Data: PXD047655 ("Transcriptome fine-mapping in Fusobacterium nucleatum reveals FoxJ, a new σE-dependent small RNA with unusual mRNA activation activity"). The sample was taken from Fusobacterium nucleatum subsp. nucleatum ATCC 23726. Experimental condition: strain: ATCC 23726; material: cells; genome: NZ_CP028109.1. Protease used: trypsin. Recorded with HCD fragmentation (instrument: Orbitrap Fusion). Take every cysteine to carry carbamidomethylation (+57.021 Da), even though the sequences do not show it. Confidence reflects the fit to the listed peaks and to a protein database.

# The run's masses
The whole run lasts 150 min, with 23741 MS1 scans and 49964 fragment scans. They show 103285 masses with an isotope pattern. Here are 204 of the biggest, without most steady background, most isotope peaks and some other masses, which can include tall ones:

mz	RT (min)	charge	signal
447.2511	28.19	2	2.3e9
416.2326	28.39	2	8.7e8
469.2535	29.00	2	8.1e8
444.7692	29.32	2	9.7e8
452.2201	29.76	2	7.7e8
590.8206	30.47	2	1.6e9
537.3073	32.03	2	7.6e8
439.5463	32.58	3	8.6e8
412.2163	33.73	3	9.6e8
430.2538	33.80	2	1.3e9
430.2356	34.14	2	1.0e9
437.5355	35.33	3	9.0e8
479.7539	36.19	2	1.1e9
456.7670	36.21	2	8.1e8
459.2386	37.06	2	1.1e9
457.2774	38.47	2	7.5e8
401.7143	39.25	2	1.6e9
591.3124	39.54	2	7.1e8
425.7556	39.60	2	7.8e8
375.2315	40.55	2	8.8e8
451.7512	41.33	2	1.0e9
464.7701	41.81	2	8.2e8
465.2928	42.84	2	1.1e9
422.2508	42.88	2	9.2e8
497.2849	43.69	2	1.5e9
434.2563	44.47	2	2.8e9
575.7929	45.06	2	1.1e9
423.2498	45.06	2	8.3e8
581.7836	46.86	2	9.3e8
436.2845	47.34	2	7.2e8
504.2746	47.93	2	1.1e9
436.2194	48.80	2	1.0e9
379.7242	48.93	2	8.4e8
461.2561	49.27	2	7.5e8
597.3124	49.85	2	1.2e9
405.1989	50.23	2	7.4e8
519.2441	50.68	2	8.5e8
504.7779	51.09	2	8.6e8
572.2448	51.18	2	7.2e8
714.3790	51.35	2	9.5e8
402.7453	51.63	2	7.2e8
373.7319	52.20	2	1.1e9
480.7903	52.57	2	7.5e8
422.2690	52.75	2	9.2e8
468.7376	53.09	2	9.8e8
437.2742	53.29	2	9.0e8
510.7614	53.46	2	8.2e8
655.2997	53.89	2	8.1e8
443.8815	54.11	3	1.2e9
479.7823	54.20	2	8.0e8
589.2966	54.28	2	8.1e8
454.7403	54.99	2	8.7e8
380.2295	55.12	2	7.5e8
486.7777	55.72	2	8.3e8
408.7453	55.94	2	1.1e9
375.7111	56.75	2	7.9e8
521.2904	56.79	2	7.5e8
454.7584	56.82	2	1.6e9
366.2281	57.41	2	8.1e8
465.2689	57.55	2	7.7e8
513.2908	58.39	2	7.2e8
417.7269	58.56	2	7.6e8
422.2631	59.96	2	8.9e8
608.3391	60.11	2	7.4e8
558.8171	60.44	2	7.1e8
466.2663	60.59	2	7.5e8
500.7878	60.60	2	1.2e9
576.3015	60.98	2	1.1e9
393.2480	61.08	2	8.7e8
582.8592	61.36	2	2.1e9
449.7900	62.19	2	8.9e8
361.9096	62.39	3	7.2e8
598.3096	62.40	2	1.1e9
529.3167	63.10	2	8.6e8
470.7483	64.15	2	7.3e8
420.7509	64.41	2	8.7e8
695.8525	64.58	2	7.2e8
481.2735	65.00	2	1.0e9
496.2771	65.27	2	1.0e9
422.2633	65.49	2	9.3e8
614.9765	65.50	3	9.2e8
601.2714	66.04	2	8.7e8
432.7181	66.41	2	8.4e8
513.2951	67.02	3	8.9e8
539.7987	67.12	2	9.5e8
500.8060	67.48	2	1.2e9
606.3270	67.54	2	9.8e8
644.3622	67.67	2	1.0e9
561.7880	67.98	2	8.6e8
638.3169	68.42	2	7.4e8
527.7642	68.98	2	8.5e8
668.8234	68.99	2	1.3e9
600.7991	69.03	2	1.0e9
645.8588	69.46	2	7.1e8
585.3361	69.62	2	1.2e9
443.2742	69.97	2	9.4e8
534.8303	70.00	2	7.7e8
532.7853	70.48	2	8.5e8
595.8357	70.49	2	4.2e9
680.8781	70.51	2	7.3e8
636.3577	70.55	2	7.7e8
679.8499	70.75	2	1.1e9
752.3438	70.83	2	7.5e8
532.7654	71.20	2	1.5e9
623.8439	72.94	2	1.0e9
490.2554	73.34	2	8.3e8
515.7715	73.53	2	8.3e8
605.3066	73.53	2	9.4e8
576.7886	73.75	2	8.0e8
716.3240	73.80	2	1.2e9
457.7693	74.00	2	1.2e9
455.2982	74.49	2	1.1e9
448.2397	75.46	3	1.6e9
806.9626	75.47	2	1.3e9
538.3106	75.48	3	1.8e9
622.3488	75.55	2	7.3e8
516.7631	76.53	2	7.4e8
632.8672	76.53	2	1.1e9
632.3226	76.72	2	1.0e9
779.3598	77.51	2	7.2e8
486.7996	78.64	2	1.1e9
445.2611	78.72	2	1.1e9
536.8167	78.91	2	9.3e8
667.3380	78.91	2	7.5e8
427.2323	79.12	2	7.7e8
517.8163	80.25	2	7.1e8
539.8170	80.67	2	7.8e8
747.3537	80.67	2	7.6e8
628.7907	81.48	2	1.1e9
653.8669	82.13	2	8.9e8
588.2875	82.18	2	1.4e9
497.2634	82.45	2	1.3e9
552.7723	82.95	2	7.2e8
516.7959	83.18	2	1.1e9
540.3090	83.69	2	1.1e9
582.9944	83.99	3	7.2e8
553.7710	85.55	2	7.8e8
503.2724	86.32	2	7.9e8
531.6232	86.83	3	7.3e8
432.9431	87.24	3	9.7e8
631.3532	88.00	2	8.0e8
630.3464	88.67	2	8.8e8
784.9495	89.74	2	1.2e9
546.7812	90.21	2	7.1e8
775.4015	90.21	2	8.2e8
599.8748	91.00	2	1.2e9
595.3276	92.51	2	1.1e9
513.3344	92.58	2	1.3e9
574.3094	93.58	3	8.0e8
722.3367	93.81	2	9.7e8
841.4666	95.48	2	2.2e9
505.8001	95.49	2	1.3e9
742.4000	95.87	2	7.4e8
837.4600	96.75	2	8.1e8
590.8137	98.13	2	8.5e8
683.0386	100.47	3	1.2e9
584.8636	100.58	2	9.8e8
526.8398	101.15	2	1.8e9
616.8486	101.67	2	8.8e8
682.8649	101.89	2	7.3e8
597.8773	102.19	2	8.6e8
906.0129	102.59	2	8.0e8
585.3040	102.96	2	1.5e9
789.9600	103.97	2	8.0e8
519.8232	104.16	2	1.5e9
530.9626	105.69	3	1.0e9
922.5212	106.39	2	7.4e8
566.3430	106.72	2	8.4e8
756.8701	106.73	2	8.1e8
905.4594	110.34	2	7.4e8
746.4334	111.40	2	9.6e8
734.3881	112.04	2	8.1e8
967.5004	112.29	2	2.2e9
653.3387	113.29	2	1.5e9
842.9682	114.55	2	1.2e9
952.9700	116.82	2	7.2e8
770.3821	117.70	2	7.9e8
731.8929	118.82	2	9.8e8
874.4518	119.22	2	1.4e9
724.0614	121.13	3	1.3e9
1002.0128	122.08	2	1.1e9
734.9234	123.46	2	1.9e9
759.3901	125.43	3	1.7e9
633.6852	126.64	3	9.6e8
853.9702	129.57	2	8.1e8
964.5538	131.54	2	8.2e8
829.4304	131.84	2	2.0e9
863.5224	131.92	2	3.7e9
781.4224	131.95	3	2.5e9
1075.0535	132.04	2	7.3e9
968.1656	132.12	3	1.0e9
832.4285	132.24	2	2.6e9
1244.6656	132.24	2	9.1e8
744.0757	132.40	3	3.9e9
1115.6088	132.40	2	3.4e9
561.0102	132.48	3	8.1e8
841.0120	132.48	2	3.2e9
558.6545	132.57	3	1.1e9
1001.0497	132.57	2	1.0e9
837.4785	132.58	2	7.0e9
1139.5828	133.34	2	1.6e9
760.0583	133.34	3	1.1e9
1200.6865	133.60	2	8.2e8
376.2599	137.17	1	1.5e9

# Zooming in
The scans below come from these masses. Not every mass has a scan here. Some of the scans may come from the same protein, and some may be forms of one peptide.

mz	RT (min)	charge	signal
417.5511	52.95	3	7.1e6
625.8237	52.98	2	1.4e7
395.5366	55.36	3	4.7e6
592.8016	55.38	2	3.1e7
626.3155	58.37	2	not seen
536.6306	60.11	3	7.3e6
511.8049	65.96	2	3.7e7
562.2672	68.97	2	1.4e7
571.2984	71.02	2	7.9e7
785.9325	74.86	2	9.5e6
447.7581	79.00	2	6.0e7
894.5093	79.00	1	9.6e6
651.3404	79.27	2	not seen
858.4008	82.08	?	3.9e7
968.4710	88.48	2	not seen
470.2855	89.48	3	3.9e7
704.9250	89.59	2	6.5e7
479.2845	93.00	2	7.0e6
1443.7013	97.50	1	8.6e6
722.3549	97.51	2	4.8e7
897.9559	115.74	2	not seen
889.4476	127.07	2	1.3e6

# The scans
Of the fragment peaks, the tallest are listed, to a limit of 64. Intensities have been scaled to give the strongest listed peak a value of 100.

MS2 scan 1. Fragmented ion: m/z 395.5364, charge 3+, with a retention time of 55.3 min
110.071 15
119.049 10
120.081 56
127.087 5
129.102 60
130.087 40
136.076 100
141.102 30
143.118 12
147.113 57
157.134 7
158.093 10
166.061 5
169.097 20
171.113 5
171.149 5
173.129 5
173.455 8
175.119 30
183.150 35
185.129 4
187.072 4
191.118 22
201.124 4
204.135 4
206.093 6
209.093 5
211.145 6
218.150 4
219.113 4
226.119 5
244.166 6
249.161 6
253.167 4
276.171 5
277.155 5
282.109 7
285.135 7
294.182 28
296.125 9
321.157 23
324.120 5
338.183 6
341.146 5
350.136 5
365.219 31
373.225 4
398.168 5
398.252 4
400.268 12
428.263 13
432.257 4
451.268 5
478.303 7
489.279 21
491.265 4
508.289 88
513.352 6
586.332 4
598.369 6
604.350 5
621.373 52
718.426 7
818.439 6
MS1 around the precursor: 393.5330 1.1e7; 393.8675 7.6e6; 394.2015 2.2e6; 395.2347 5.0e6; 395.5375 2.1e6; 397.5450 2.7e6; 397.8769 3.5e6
Labelled peaks:
- 147.113: y1 +K
- 294.182: y2 +F
- 365.219: y3 +A
- 478.303: y4 +I
- 129.102: y1-H2O
- 130.087: y1-NH3
- 276.171: y2-H2O
- 277.155: y2-NH3
- 341.146: b3-NH3
- 398.168: b4-NH3
- 350.136: internal-GEY
- 120.081: imm F
- 136.076: imm Y
ID: NDKGEYIAFK 90%

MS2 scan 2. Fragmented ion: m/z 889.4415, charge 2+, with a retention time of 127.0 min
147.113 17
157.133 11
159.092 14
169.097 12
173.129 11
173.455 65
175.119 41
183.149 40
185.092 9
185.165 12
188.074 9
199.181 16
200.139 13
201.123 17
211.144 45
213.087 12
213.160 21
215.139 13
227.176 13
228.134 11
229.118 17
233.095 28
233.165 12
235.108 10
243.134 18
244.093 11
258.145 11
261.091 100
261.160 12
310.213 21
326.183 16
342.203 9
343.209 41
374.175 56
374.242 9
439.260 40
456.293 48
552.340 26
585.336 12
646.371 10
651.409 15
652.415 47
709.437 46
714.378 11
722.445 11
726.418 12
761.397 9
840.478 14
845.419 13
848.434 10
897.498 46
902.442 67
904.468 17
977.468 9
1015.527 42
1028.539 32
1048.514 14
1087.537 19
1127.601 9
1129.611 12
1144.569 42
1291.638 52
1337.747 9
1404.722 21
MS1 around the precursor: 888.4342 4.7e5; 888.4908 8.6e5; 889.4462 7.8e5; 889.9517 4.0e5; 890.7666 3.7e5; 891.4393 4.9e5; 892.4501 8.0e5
Labelled peaks:
- 175.119: y1 +R
- 343.209: y3 +PA
- 456.293: y4 +I
- 585.336: y5 +E
- 714.378: y6 +E
- 845.419: y7 +M
- 902.442: y8 +G
- 1015.527: y9 +I
- 1144.569: y10 +E
- 1291.638: y11 +F
- 1404.722: y12 +L
- 261.091: b2 +ME
- 374.175: b3 +L
- 326.183: y3-NH3
- 233.095: a2
- 169.097: internal-PA
- 183.149: internal-IP-CO
- 199.181: internal-LL-CO
- 211.144: internal-IP
- 215.139: internal-EL-CO
- 227.176: internal-LL
- 233.165: internal-LF-CO
- 243.134: internal-EL
- 261.160: internal-LF
- 374.242: internal-LLF
ID: MELLFEIGMEEIPAR 90%

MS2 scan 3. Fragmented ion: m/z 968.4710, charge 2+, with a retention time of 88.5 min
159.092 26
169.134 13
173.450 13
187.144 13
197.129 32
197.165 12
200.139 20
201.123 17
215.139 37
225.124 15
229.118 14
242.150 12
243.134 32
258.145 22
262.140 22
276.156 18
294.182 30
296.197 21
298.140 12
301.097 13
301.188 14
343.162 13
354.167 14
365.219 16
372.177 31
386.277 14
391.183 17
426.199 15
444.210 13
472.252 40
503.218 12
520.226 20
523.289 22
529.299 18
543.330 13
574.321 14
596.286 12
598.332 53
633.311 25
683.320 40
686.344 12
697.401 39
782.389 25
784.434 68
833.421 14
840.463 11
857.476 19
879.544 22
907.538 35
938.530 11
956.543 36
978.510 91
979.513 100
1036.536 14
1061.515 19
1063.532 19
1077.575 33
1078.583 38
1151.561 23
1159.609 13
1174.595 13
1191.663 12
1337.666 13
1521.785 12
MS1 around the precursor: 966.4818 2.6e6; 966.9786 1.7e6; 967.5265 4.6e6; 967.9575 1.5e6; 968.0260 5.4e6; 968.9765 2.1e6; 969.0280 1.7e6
Labelled peaks:
- 276.156: y2 +EK
- 391.183: y3 +D
- 520.226: y4 +E
- 633.311: y5 +L
- 833.421: y7 +SL
- 1061.515: y9 +NN
- 1174.595: y10 +I
- 258.145: y2-H2O
ID: KMIEEMINNSLLEDEK 90%
Likely also present: KATIDNTIVPVVCGTAFK [z=2] - b2 200.139, y2 294.182, b3 301.188, y3 365.219, y5 523.289, b5 529.299, y6 683.320, y7 782.389, b8 857.476, b9 956.543, y9 978.510, y10 1077.575

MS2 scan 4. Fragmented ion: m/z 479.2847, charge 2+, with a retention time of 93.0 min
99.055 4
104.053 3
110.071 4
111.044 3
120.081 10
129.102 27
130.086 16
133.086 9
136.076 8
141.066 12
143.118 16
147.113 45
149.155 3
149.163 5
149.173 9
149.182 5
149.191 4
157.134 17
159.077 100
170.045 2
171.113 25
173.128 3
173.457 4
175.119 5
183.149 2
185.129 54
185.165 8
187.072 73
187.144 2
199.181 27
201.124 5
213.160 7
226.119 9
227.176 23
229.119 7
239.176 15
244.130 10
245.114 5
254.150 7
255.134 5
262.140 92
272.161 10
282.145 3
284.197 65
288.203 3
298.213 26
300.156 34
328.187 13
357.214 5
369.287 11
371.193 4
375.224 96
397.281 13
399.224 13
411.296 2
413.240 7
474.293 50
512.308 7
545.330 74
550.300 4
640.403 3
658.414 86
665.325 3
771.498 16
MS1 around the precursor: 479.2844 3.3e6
Labelled peaks:
- 147.113: y1 +K
- 262.140: y2 +D
- 375.224: y3 +L
- 474.293: y4 +V
- 545.330: y5 +A
- 658.414: y6 +L
- 771.498: y7 +I
- 187.072: b2 +DA
- 300.156: b3 +I
- 413.240: b4 +L
- 129.102: y1-H2O
- 130.086: y1-NH3
- 244.130: y2-H2O
- 245.114: y2-NH3
- 357.214: y3-H2O
- 640.403: y6-H2O
- 282.145: b3-H2O
- 159.077: a2
- 272.161: a3
- 143.118: internal-AV-CO
- 157.134: internal-AI-CO
- 171.113: internal-AV
- 185.129: internal-AI
- 185.165: internal-VL-CO
- 199.181: internal-IL-CO
- 201.124: internal-LD-CO
- 213.160: internal-VL
- 227.176: internal-IL
- 229.119: internal-LD
- 284.197: internal-LAV
- 298.213: internal-AIL
- 328.187: internal-VLD
- 397.281: internal-ILAV
- 399.224: internal-AVLD
ID: DAILAVLDK 99%

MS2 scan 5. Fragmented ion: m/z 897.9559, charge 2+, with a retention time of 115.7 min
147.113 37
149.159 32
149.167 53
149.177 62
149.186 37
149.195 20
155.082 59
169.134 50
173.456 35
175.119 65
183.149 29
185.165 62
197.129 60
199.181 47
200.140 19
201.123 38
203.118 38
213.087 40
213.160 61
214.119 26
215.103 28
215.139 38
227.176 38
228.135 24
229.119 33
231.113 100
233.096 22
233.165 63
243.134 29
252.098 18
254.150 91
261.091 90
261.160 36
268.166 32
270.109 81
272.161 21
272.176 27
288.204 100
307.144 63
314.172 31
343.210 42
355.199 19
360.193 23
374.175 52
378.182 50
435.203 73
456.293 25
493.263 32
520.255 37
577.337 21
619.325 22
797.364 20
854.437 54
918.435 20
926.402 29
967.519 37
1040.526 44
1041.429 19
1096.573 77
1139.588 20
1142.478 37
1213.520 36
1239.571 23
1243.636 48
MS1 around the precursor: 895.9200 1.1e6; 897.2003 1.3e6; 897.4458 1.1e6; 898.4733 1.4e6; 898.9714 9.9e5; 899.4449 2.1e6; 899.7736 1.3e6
Labelled peaks:
- 175.119: y1 +R
- 343.210: y3 +PA
- 456.293: y4 +I
- 918.435: y8
- 261.091: b2 +ME
- 374.175: b3 +L
- 854.437: y8-CH4SO
- 967.519: y9-CH4SO
- 1243.636: y11-CH4SO
- 233.096: a2
ID: MELLFEIGM[Oxidation]EEIPAR at M+1 65% or anything else 35%

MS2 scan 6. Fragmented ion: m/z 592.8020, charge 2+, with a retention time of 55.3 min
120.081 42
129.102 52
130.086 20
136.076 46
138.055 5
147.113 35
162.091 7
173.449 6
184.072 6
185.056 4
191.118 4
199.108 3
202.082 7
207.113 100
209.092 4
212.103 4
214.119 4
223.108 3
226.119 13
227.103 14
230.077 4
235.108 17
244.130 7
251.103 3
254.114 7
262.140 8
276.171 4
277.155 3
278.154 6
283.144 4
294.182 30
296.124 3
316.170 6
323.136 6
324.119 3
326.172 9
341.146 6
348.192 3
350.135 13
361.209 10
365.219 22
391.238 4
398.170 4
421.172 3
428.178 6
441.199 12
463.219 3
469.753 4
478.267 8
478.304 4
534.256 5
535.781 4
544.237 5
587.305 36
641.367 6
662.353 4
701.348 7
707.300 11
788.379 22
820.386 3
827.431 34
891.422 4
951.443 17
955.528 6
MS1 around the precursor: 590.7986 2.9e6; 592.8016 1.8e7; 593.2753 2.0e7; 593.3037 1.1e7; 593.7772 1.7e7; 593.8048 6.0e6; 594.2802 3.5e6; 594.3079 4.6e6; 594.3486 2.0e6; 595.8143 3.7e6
Same neutral mass as scan 1, at another charge and at about the same time. Recurring here: that scan's y1, y2, y3 and y4.
Labelled peaks:
- 147.113: y1 +K
- 294.182: y2 +F
- 365.219: y3 +A
- 478.304: y4 +I
- 641.367: y5 +Y
- 827.431: y7 +GE
- 955.528: y8 +K
- 478.267: y8 2+
- 535.781: y9 2+ +D
- 230.077: b2 +ND
- 544.237: b5 +KGE
- 707.300: b6 +Y
- 820.386: b7 +I
- 891.422: b8 +A
- 129.102: y1-H2O
- 130.086: y1-NH3
- 276.171: y2-H2O
- 277.155: y2-NH3
- 348.192: y3-NH3
- 469.753: y8-NH3 2+
- 341.146: b3-NH3
- 398.170: b4-NH3
- 202.082: a2
- 244.130: internal-DK
- 350.135: internal-GEY
- 463.219: internal-GEYI
- 120.081: imm F
- 136.076: imm Y
ID: NDKGEYIAFK 99%

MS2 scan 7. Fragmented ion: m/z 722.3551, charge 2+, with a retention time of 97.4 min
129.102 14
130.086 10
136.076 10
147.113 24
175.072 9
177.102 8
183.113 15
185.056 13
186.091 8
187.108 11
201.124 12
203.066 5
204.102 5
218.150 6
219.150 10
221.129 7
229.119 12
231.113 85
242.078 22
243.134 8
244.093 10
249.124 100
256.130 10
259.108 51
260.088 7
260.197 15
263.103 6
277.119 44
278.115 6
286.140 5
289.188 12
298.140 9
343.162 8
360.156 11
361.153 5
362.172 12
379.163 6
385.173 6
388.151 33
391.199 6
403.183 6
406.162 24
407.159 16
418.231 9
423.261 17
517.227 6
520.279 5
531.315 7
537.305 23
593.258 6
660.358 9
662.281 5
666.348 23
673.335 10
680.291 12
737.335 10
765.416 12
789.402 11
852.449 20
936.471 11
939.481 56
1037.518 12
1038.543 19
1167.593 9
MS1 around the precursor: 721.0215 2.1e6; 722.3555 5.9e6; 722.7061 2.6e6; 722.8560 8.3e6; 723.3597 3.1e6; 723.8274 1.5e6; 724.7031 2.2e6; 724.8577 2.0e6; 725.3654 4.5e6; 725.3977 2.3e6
Labelled peaks:
- 147.113: y1 +K
- 260.197: y2 +L
- 423.261: y3 +Y
- 537.305: y4 +N
- 666.348: y5 +E
- 765.416: y6 +V
- 852.449: y7 +S
- 939.481: y8 +S
- 1038.543: y9 +V
- 1167.593: y10 +E
- 277.119: b2 +EF
- 406.162: b3 +E
- 129.102: y1-H2O
- 130.086: y1-NH3
- 520.279: y4-NH3
- 259.108: b2-H2O
- 388.151: b3-H2O
- 249.124: a2
- 175.072: internal-SS
- 187.108: internal-VS
- 201.124: internal-EV-CO
- 229.119: internal-EV
- 244.093: internal-EN
- 278.115: internal-NY
- 343.162: internal-VEN
- 391.199: internal-NYL
- 403.183: internal-EVSS
- 136.076: imm Y
ID: EFEVSSVENYLK 99%
Likely also present: DSGFTFEELEAAK [z=2] - b2 203.066, y2 218.150, b3 260.088, y3 289.188, b4 407.159, y4 418.231, y5 531.315, y6 660.358, y7 789.402, y8 936.471, y9 1037.518

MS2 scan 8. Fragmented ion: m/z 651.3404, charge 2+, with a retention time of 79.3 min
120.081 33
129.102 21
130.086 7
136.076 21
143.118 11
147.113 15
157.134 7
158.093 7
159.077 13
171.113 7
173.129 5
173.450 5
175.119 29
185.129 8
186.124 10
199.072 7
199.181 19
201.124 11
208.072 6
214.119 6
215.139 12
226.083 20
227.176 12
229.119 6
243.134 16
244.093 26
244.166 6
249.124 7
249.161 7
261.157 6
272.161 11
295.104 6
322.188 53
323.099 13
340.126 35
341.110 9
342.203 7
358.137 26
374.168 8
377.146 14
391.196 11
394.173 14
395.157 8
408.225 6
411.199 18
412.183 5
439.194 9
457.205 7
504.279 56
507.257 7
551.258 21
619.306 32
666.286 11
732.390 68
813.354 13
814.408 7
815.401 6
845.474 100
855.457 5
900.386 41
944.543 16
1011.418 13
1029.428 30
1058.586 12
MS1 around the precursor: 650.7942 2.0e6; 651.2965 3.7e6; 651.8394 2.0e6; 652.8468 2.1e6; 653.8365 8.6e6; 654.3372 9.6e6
Labelled peaks:
- 175.119: y1 +R
- 391.196: y3 +SE
- 504.279: y4 +I
- 619.306: y5 +D
- 732.390: y6 +I
- 845.474: y7 +I
- 944.543: y8 +V
- 1058.586: y9 +N
- 244.093: b2 +EN
- 358.137: b3 +N
- 457.205: b4 +V
- 158.093: y1-NH3
- 374.168: y3-NH3
- 226.083: b2-H2O
- 340.126: b3-H2O
- 341.110: b3-NH3
- 439.194: b4-H2O
- 173.129: internal-IS-CO
- 186.124: internal-NV-CO
- 199.181: internal-II-CO
- 201.124: internal-IS
- 214.119: internal-NV
- 227.176: internal-II
- 229.119: internal-ID
- 342.203: internal-IID
ID: ENNVIIDISER 99%
Likely also present: TGIESFDNDFR [z=2] - b2 159.077, b3 272.161, y2 322.188, y4 551.258, y5 666.286, y6 813.354, y7 900.386, y8 1029.428

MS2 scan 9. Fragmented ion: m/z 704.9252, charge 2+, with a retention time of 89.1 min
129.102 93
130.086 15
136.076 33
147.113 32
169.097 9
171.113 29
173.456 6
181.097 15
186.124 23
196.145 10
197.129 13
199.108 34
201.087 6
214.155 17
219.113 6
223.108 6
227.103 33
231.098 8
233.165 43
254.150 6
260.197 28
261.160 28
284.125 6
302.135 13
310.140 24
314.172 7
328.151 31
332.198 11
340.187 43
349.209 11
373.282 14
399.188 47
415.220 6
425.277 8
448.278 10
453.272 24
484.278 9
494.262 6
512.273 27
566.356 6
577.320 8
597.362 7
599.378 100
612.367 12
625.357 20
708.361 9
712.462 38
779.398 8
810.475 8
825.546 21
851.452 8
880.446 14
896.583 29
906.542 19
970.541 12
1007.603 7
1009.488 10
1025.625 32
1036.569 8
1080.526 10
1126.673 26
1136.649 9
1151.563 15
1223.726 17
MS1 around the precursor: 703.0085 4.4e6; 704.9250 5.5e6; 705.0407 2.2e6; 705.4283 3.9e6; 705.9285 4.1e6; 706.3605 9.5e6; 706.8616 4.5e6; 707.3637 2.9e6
Labelled peaks:
- 147.113: y1 +K
- 260.197: y2 +L
- 373.282: y3 +I
- 599.378: y5 +PE
- 712.462: y6 +L
- 825.546: y7 +I
- 896.583: y8 +A
- 1025.625: y9 +E
- 1126.673: y10 +T
- 1223.726: y11 +P
- 612.367: y11 2+
- 186.124: b2 +GK
- 810.475: b8
- 1036.569: b10 +PE
- 129.102: y1-H2O
- 130.086: y1-NH3
- 169.097: b2-NH3
- 284.125: internal-TEA-H2O
- 302.135: internal-TEA
- 310.140: internal-PTE-H2O
- 314.172: internal-EAI
- 328.151: internal-PTE
- 340.187: internal-LPE
- 399.188: internal-PTEA
- 415.220: internal-TEAI
- 453.272: internal-ILPE
- 512.273: internal-PTEAI
- 625.357: internal-PTEAIL
ID: GKPTEAILPEILK 99%

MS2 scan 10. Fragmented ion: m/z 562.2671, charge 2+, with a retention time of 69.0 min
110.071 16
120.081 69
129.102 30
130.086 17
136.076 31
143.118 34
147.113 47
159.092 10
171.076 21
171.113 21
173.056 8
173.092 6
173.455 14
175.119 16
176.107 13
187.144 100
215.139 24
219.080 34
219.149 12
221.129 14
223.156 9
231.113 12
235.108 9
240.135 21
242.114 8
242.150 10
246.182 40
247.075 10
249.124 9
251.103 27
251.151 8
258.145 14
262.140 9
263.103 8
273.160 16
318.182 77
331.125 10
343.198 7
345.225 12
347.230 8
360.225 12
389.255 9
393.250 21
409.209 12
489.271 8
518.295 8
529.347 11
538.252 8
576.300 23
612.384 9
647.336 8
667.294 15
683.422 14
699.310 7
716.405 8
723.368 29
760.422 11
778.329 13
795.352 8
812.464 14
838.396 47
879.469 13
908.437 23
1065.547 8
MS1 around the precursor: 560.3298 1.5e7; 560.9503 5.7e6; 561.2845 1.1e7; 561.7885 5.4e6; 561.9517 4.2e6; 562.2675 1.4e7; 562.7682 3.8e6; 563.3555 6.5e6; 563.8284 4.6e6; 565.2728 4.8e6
Labelled peaks:
- 147.113: y1 +K
- 246.182: y2 +V
- 360.225: y3 +N
- 489.271: y4 +E
- 576.300: y5 +S
- 723.368: y6 +F
- 838.396: y7 +D
- 173.056: b2 +N[Deamidated]G
- 129.102: y1-H2O
- 130.086: y1-NH3
- 343.198: y3-NH3
- 258.145: a3
- 331.125: internal-SEN
- 120.081: imm F
ID: N[Deamidated]GIDFSENVK 98%

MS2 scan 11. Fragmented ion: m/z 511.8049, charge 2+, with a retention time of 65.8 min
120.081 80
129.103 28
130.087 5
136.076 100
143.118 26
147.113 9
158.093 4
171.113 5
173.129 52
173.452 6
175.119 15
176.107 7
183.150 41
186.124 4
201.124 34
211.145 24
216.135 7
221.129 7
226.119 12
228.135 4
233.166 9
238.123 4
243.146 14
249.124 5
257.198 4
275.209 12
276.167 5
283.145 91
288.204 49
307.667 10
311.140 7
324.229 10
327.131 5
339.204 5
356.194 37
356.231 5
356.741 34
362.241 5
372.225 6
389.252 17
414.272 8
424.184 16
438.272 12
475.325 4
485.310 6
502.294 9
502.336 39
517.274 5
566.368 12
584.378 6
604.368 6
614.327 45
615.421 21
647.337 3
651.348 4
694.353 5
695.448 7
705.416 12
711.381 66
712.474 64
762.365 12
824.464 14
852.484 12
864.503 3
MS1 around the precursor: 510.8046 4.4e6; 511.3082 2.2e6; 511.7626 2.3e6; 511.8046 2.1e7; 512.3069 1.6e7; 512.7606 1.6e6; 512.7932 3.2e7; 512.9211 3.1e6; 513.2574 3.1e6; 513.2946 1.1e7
Labelled peaks:
- 147.113: y1 +K
- 275.209: y2 +K
- 389.252: y3 +N
- 502.336: y4 +L
- 615.421: y5 +I
- 712.474: y6 +P
- 356.741: y6 2+
- 311.140: b2 +YF
- 129.103: y1-H2O
- 130.087: y1-NH3
- 257.198: y2-H2O
- 372.225: y3-NH3
- 485.310: y4-NH3
- 695.448: y6-NH3
- 283.145: a2
- 183.150: internal-PI-CO
- 211.145: internal-PI
- 228.135: internal-LN
- 243.146: internal-NK
- 324.229: internal-PIL
- 356.231: internal-LNK
- 438.272: internal-PILN
- 566.368: internal-PILNK
- 120.081: imm F
- 136.076: imm Y
ID: YFPILNKK 99%
Likely also present: SILPPNDIR [z=2] - y1 175.119, b2 201.124, y2 288.204, y4 517.274, y5 614.327, y6 711.381, y7 824.464

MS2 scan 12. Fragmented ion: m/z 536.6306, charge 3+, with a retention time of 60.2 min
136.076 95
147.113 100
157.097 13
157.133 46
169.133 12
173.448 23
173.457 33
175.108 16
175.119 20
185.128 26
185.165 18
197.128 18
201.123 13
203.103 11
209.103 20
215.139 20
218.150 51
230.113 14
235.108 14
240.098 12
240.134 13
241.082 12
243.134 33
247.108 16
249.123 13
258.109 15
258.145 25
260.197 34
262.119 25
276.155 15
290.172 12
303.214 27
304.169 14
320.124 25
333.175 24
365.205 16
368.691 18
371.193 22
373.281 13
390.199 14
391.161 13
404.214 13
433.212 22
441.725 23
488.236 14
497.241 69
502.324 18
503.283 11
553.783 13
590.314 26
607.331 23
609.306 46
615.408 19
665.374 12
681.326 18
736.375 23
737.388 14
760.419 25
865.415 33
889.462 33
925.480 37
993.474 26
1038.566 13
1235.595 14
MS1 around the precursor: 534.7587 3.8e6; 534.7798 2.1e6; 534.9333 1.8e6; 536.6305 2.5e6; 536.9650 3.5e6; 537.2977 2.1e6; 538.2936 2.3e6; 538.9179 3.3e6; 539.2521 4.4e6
Labelled peaks:
- 147.113: y1 +K
- 260.197: y2 +I
- 373.281: y3 +I
- 502.324: y4 +E
- 615.408: y5 +I
- 209.103: b2 +AH
- 365.205: b3 +R
- 607.331: b5 +IE
- 304.169: b5 2+
- 736.375: b6 +E
- 368.691: b6 2+
- 865.415: b7 +E
- 433.212: b7 2+
- 993.474: b8 +Q
- 497.241: b8 2+
- 553.783: b9 2+ +I
- 1235.595: b10 +E
- 488.236: b8-H2O 2+
- 371.193: internal-EQI
ID: AHRIEEEQIEIIK 99%

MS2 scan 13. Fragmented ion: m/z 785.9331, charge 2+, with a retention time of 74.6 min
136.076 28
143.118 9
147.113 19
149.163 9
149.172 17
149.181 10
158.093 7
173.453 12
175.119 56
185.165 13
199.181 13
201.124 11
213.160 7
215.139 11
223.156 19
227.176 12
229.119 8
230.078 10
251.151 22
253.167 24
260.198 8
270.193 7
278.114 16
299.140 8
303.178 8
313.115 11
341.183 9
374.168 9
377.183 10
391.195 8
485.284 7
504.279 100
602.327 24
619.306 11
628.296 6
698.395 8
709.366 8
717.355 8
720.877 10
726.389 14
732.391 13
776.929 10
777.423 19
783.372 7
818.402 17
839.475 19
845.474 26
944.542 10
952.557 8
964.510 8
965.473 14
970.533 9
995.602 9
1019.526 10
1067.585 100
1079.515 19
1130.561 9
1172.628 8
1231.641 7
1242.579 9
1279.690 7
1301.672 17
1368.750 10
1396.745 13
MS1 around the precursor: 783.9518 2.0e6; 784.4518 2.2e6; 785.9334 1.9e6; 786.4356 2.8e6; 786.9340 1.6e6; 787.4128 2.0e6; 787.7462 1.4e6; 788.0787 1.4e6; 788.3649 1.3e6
Relative to scan 8, this peptide measures about 269.19 Da heavier. The peaks in common include scan 8's y1, y3, y4, y5, y6, y7 and y8. Moved by the same mass: scan 8's b4 to 726.389 (b6 here).
Labelled peaks:
- 175.119: y1 +R
- 391.195: y3 +SE
- 504.279: y4 +I
- 619.306: y5 +D
- 732.391: y6 +I
- 845.474: y7 +I
- 944.542: y8 +V
- 1172.628: y10 +NN
- 1301.672: y11 +E
- 270.193: b2 +IR
- 726.389: b6
- 839.475: b7 +I
- 952.557: b8 +I
- 1067.585: b9 +D
- 1396.745: b12 +ISE
- 158.093: y1-NH3
- 374.168: y3-NH3
- 720.877: y12-NH3 2+
- 253.167: b2-NH3
- 709.366: b6-NH3
- 698.395: a6
- 1368.750: a12
- 776.929: parent-H2O 2+
- 777.423: parent-NH3 2+
- 185.165: internal-VI-CO
- 199.181: internal-II-CO
- 201.124: internal-IS
- 213.160: internal-VI
- 227.176: internal-II
- 229.119: internal-ID
ID: IRENNVIIDISER 99%
Likely also present: NDTYNFTDGLEQR [z=2] - b2 230.078, y2 303.178, y5 602.327, y6 717.355, y7 818.402, y8 965.473, y9 1079.515, y10 1242.579

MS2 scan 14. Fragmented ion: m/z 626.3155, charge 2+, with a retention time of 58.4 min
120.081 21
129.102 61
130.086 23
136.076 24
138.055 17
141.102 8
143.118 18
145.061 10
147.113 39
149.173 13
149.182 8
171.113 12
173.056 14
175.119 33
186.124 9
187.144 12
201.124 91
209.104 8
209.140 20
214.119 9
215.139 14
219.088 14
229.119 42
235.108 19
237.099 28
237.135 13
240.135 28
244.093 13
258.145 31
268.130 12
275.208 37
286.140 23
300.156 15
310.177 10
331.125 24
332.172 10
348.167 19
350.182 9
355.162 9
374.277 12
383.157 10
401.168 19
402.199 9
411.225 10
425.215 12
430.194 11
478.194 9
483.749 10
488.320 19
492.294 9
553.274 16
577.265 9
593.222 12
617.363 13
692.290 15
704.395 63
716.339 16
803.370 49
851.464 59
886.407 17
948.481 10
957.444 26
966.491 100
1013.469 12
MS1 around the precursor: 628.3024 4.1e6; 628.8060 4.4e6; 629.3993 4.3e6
Compared with scan 10, the neutral mass is about 128.10 Da heavier. Shared peaks include that scan's b2 and y1. Moved by the same mass: that scan's y2 to 374.277 (y3 here), y3 to 488.320 (y4 here), y4 to 617.363 (y5 here), y5 to 704.395 (y6 here), y6 to 851.464 (y7 here).
Labelled peaks:
- 147.113: y1 +K
- 275.208: y2 +K
- 374.277: y3 +V
- 488.320: y4 +N
- 617.363: y5 +E
- 704.395: y6 +S
- 851.464: y7 +F
- 966.491: y8 +D
- 483.749: y8 2+
- 173.056: b2 +N[Deamidated]G
- 286.140: b3 +I
- 401.168: b4 +D
- 129.102: y1-H2O
- 130.086: y1-NH3
- 948.481: y8-H2O
- 268.130: b3-H2O
- 383.157: b4-H2O
- 145.061: a2
- 258.145: a3
- 331.125: internal-SEN
- 430.194: internal-SENV
- 478.194: internal-FSEN
- 120.081: imm F
ID: N[Deamidated]GIDFSENVKK 98%

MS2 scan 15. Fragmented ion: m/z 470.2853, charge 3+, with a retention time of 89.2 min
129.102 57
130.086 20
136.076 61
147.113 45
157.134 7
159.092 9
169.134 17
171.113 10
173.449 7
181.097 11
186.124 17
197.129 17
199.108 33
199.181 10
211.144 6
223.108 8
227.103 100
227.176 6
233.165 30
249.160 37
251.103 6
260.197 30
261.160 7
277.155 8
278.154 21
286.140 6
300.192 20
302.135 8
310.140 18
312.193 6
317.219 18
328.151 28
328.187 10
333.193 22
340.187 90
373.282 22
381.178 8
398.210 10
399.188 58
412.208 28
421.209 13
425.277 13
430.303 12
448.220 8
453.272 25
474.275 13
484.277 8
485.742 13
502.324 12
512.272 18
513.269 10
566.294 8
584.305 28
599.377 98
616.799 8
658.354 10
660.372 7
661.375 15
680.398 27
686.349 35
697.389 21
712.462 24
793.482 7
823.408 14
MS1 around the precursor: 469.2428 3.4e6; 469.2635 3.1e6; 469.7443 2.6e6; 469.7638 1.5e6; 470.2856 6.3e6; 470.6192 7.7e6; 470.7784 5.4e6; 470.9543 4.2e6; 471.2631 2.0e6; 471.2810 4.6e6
Same neutral mass as scan 9, at another charge and at about the same time. The peaks in common include scan 9's b2, y1, y2, y3, y5 and y6.
Labelled peaks:
- 147.113: y1 +K
- 260.197: y2 +L
- 373.282: y3 +I
- 502.324: y4 +E
- 599.377: y5 +P
- 300.192: y5 2+
- 712.462: y6 +L
- 186.124: b2 +GK
- 513.269: b5 +PTE
- 584.305: b6 +A
- 697.389: b7 +I
- 129.102: y1-H2O
- 130.086: y1-NH3
- 566.294: b6-H2O
- 302.135: internal-TEA
- 310.140: internal-PTE-H2O
- 328.151: internal-PTE
- 340.187: internal-LPE
- 399.188: internal-PTEA
- 453.272: internal-ILPE
- 512.272: internal-PTEAI
ID: GKPTEAILPEILK 99%

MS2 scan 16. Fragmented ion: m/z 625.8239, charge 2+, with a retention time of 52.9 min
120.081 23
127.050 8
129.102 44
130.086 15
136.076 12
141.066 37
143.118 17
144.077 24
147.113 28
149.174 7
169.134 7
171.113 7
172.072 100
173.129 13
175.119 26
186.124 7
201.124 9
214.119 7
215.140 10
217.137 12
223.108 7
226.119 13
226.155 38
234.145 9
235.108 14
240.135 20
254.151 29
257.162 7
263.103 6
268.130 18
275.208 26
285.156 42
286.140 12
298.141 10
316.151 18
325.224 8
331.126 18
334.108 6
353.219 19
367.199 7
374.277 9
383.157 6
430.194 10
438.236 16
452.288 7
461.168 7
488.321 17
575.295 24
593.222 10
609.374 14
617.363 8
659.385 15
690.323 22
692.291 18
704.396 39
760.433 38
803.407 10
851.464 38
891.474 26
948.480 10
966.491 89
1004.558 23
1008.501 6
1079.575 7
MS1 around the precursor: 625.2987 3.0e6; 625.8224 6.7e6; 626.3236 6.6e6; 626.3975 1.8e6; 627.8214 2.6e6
Compared with scan 14, this peptide measures about 0.98 Da lighter. Shared peaks include scan 14's y1, y2, y3, y4, y5, y6, y7 and y8. Shifted by that mass: scan 14's b2 to 172.072, b3 to 285.156.
Labelled peaks:
- 147.113: y1 +K
- 275.208: y2 +K
- 374.277: y3 +V
- 488.321: y4 +N
- 617.363: y5 +E
- 704.396: y6 +S
- 851.464: y7 +F
- 966.491: y8 +D
- 1079.575: y9 +I
- 172.072: b2 +NG
- 285.156: b3 +I
- 129.102: y1-H2O
- 130.086: y1-NH3
- 948.480: y8-H2O
- 268.130: b3-NH3
- 383.157: b4-NH3
- 144.077: a2
- 257.162: a3
- 143.118: internal-GI-CO
- 171.113: internal-GI
- 186.124: internal-NV-CO
- 214.119: internal-NV
- 235.108: internal-FS
- 263.103: internal-DF
- 286.140: internal-GID
- 331.126: internal-SEN
- 430.194: internal-SENV
- 120.081: imm F
ID: NGIDFSENVKK 99%
Likely also present: ISDMLNHAGYK [z=2] - b2 201.124, b3 316.151, y3 367.199, y4 438.236, y5 575.295

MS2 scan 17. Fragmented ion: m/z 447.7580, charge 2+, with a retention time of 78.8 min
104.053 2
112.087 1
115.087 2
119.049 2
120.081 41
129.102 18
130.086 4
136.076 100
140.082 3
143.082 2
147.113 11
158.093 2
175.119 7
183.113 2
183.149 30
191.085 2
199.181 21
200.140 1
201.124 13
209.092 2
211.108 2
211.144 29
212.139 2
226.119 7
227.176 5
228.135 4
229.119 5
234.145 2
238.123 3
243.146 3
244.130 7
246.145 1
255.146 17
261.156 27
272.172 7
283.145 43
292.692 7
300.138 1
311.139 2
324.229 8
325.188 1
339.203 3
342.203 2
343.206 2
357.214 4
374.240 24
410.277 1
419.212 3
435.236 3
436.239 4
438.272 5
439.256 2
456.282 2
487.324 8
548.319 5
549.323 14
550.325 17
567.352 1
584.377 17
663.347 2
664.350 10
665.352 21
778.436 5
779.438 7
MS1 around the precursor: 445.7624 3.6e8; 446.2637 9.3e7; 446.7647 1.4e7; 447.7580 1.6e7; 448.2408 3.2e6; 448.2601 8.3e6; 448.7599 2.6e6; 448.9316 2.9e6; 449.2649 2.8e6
Compared with scan 11, this peptide measures about 128.09 Da lighter. Recurring here: scan 11's b2 and y1. Shifted by that mass, divided by the ion's charge: scan 11's y3 to 261.156 (y2 here), y4 to 374.240 (y3 here), y5 to 487.324 (y4 here), y6 to 584.377 (y5 here), y6 2+ to 292.692 (y5 2+ here).
Labelled peaks:
- 147.113: y1 +K
- 261.156: y2 +N
- 374.240: y3 +L
- 487.324: y4 +I
- 584.377: y5 +P
- 292.692: y5 2+
- 311.139: b2 +YF
- 129.102: y1-H2O
- 130.086: y1-NH3
- 243.146: y2-H2O
- 244.130: y2-NH3
- 357.214: y3-NH3
- 567.352: y5-NH3
- 283.145: a2
- 183.149: internal-PI-CO
- 199.181: internal-IL-CO
- 200.140: internal-LN-CO
- 211.144: internal-PI
- 227.176: internal-IL
- 228.135: internal-LN
- 324.229: internal-PIL
- 438.272: internal-PILN
- 120.081: imm F
- 136.076: imm Y
ID: YFPILNK 99%

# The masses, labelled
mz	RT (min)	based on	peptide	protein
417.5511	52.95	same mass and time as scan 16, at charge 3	NGIDFSENVKK	glyS
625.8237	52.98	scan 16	NGIDFSENVKK	glyS
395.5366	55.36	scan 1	NDKGEYIAFK	glyS
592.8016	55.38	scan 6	NDKGEYIAFK	glyS
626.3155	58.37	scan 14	N[Deamidated]GIDFSENVKK	glyS
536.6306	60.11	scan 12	AHRIEEEQIEIIK	glyS
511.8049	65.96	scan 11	YFPILNKK	glyS
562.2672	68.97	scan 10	N[Deamidated]GIDFSENVK	glyS
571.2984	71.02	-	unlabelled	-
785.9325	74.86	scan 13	IRENNVIIDISER	glyS
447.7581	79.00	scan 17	YFPILNK	glyS
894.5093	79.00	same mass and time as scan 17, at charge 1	YFPILNK	glyS
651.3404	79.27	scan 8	ENNVIIDISER	glyS
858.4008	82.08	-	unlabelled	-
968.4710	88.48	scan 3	KMIEEMINNSLLEDEK	glyS
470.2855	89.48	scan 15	GKPTEAILPEILK	glyS
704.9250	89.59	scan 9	GKPTEAILPEILK	glyS
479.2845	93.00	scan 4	DAILAVLDK	a variant or close relative of glyS
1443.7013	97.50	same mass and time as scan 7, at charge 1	EFEVSSVENYLK	glyS
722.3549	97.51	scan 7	EFEVSSVENYLK	glyS
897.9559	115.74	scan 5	MELLFEIGM[Oxidation]EEIPAR at M+1 (uncertain)	glyS, if the peptide is right
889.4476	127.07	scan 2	MELLFEIGMEEIPAR	glyS

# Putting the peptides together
- Scans 1, 2, 3, 4, 6, 7, 8, 9, 10, 11, 12, 13, 14, 15, 16 and 17: 13 peptides of Glycine--tRNA ligase beta subunit (glyS, Q8RH44) or of its close relatives. Scan 5 may belong here too.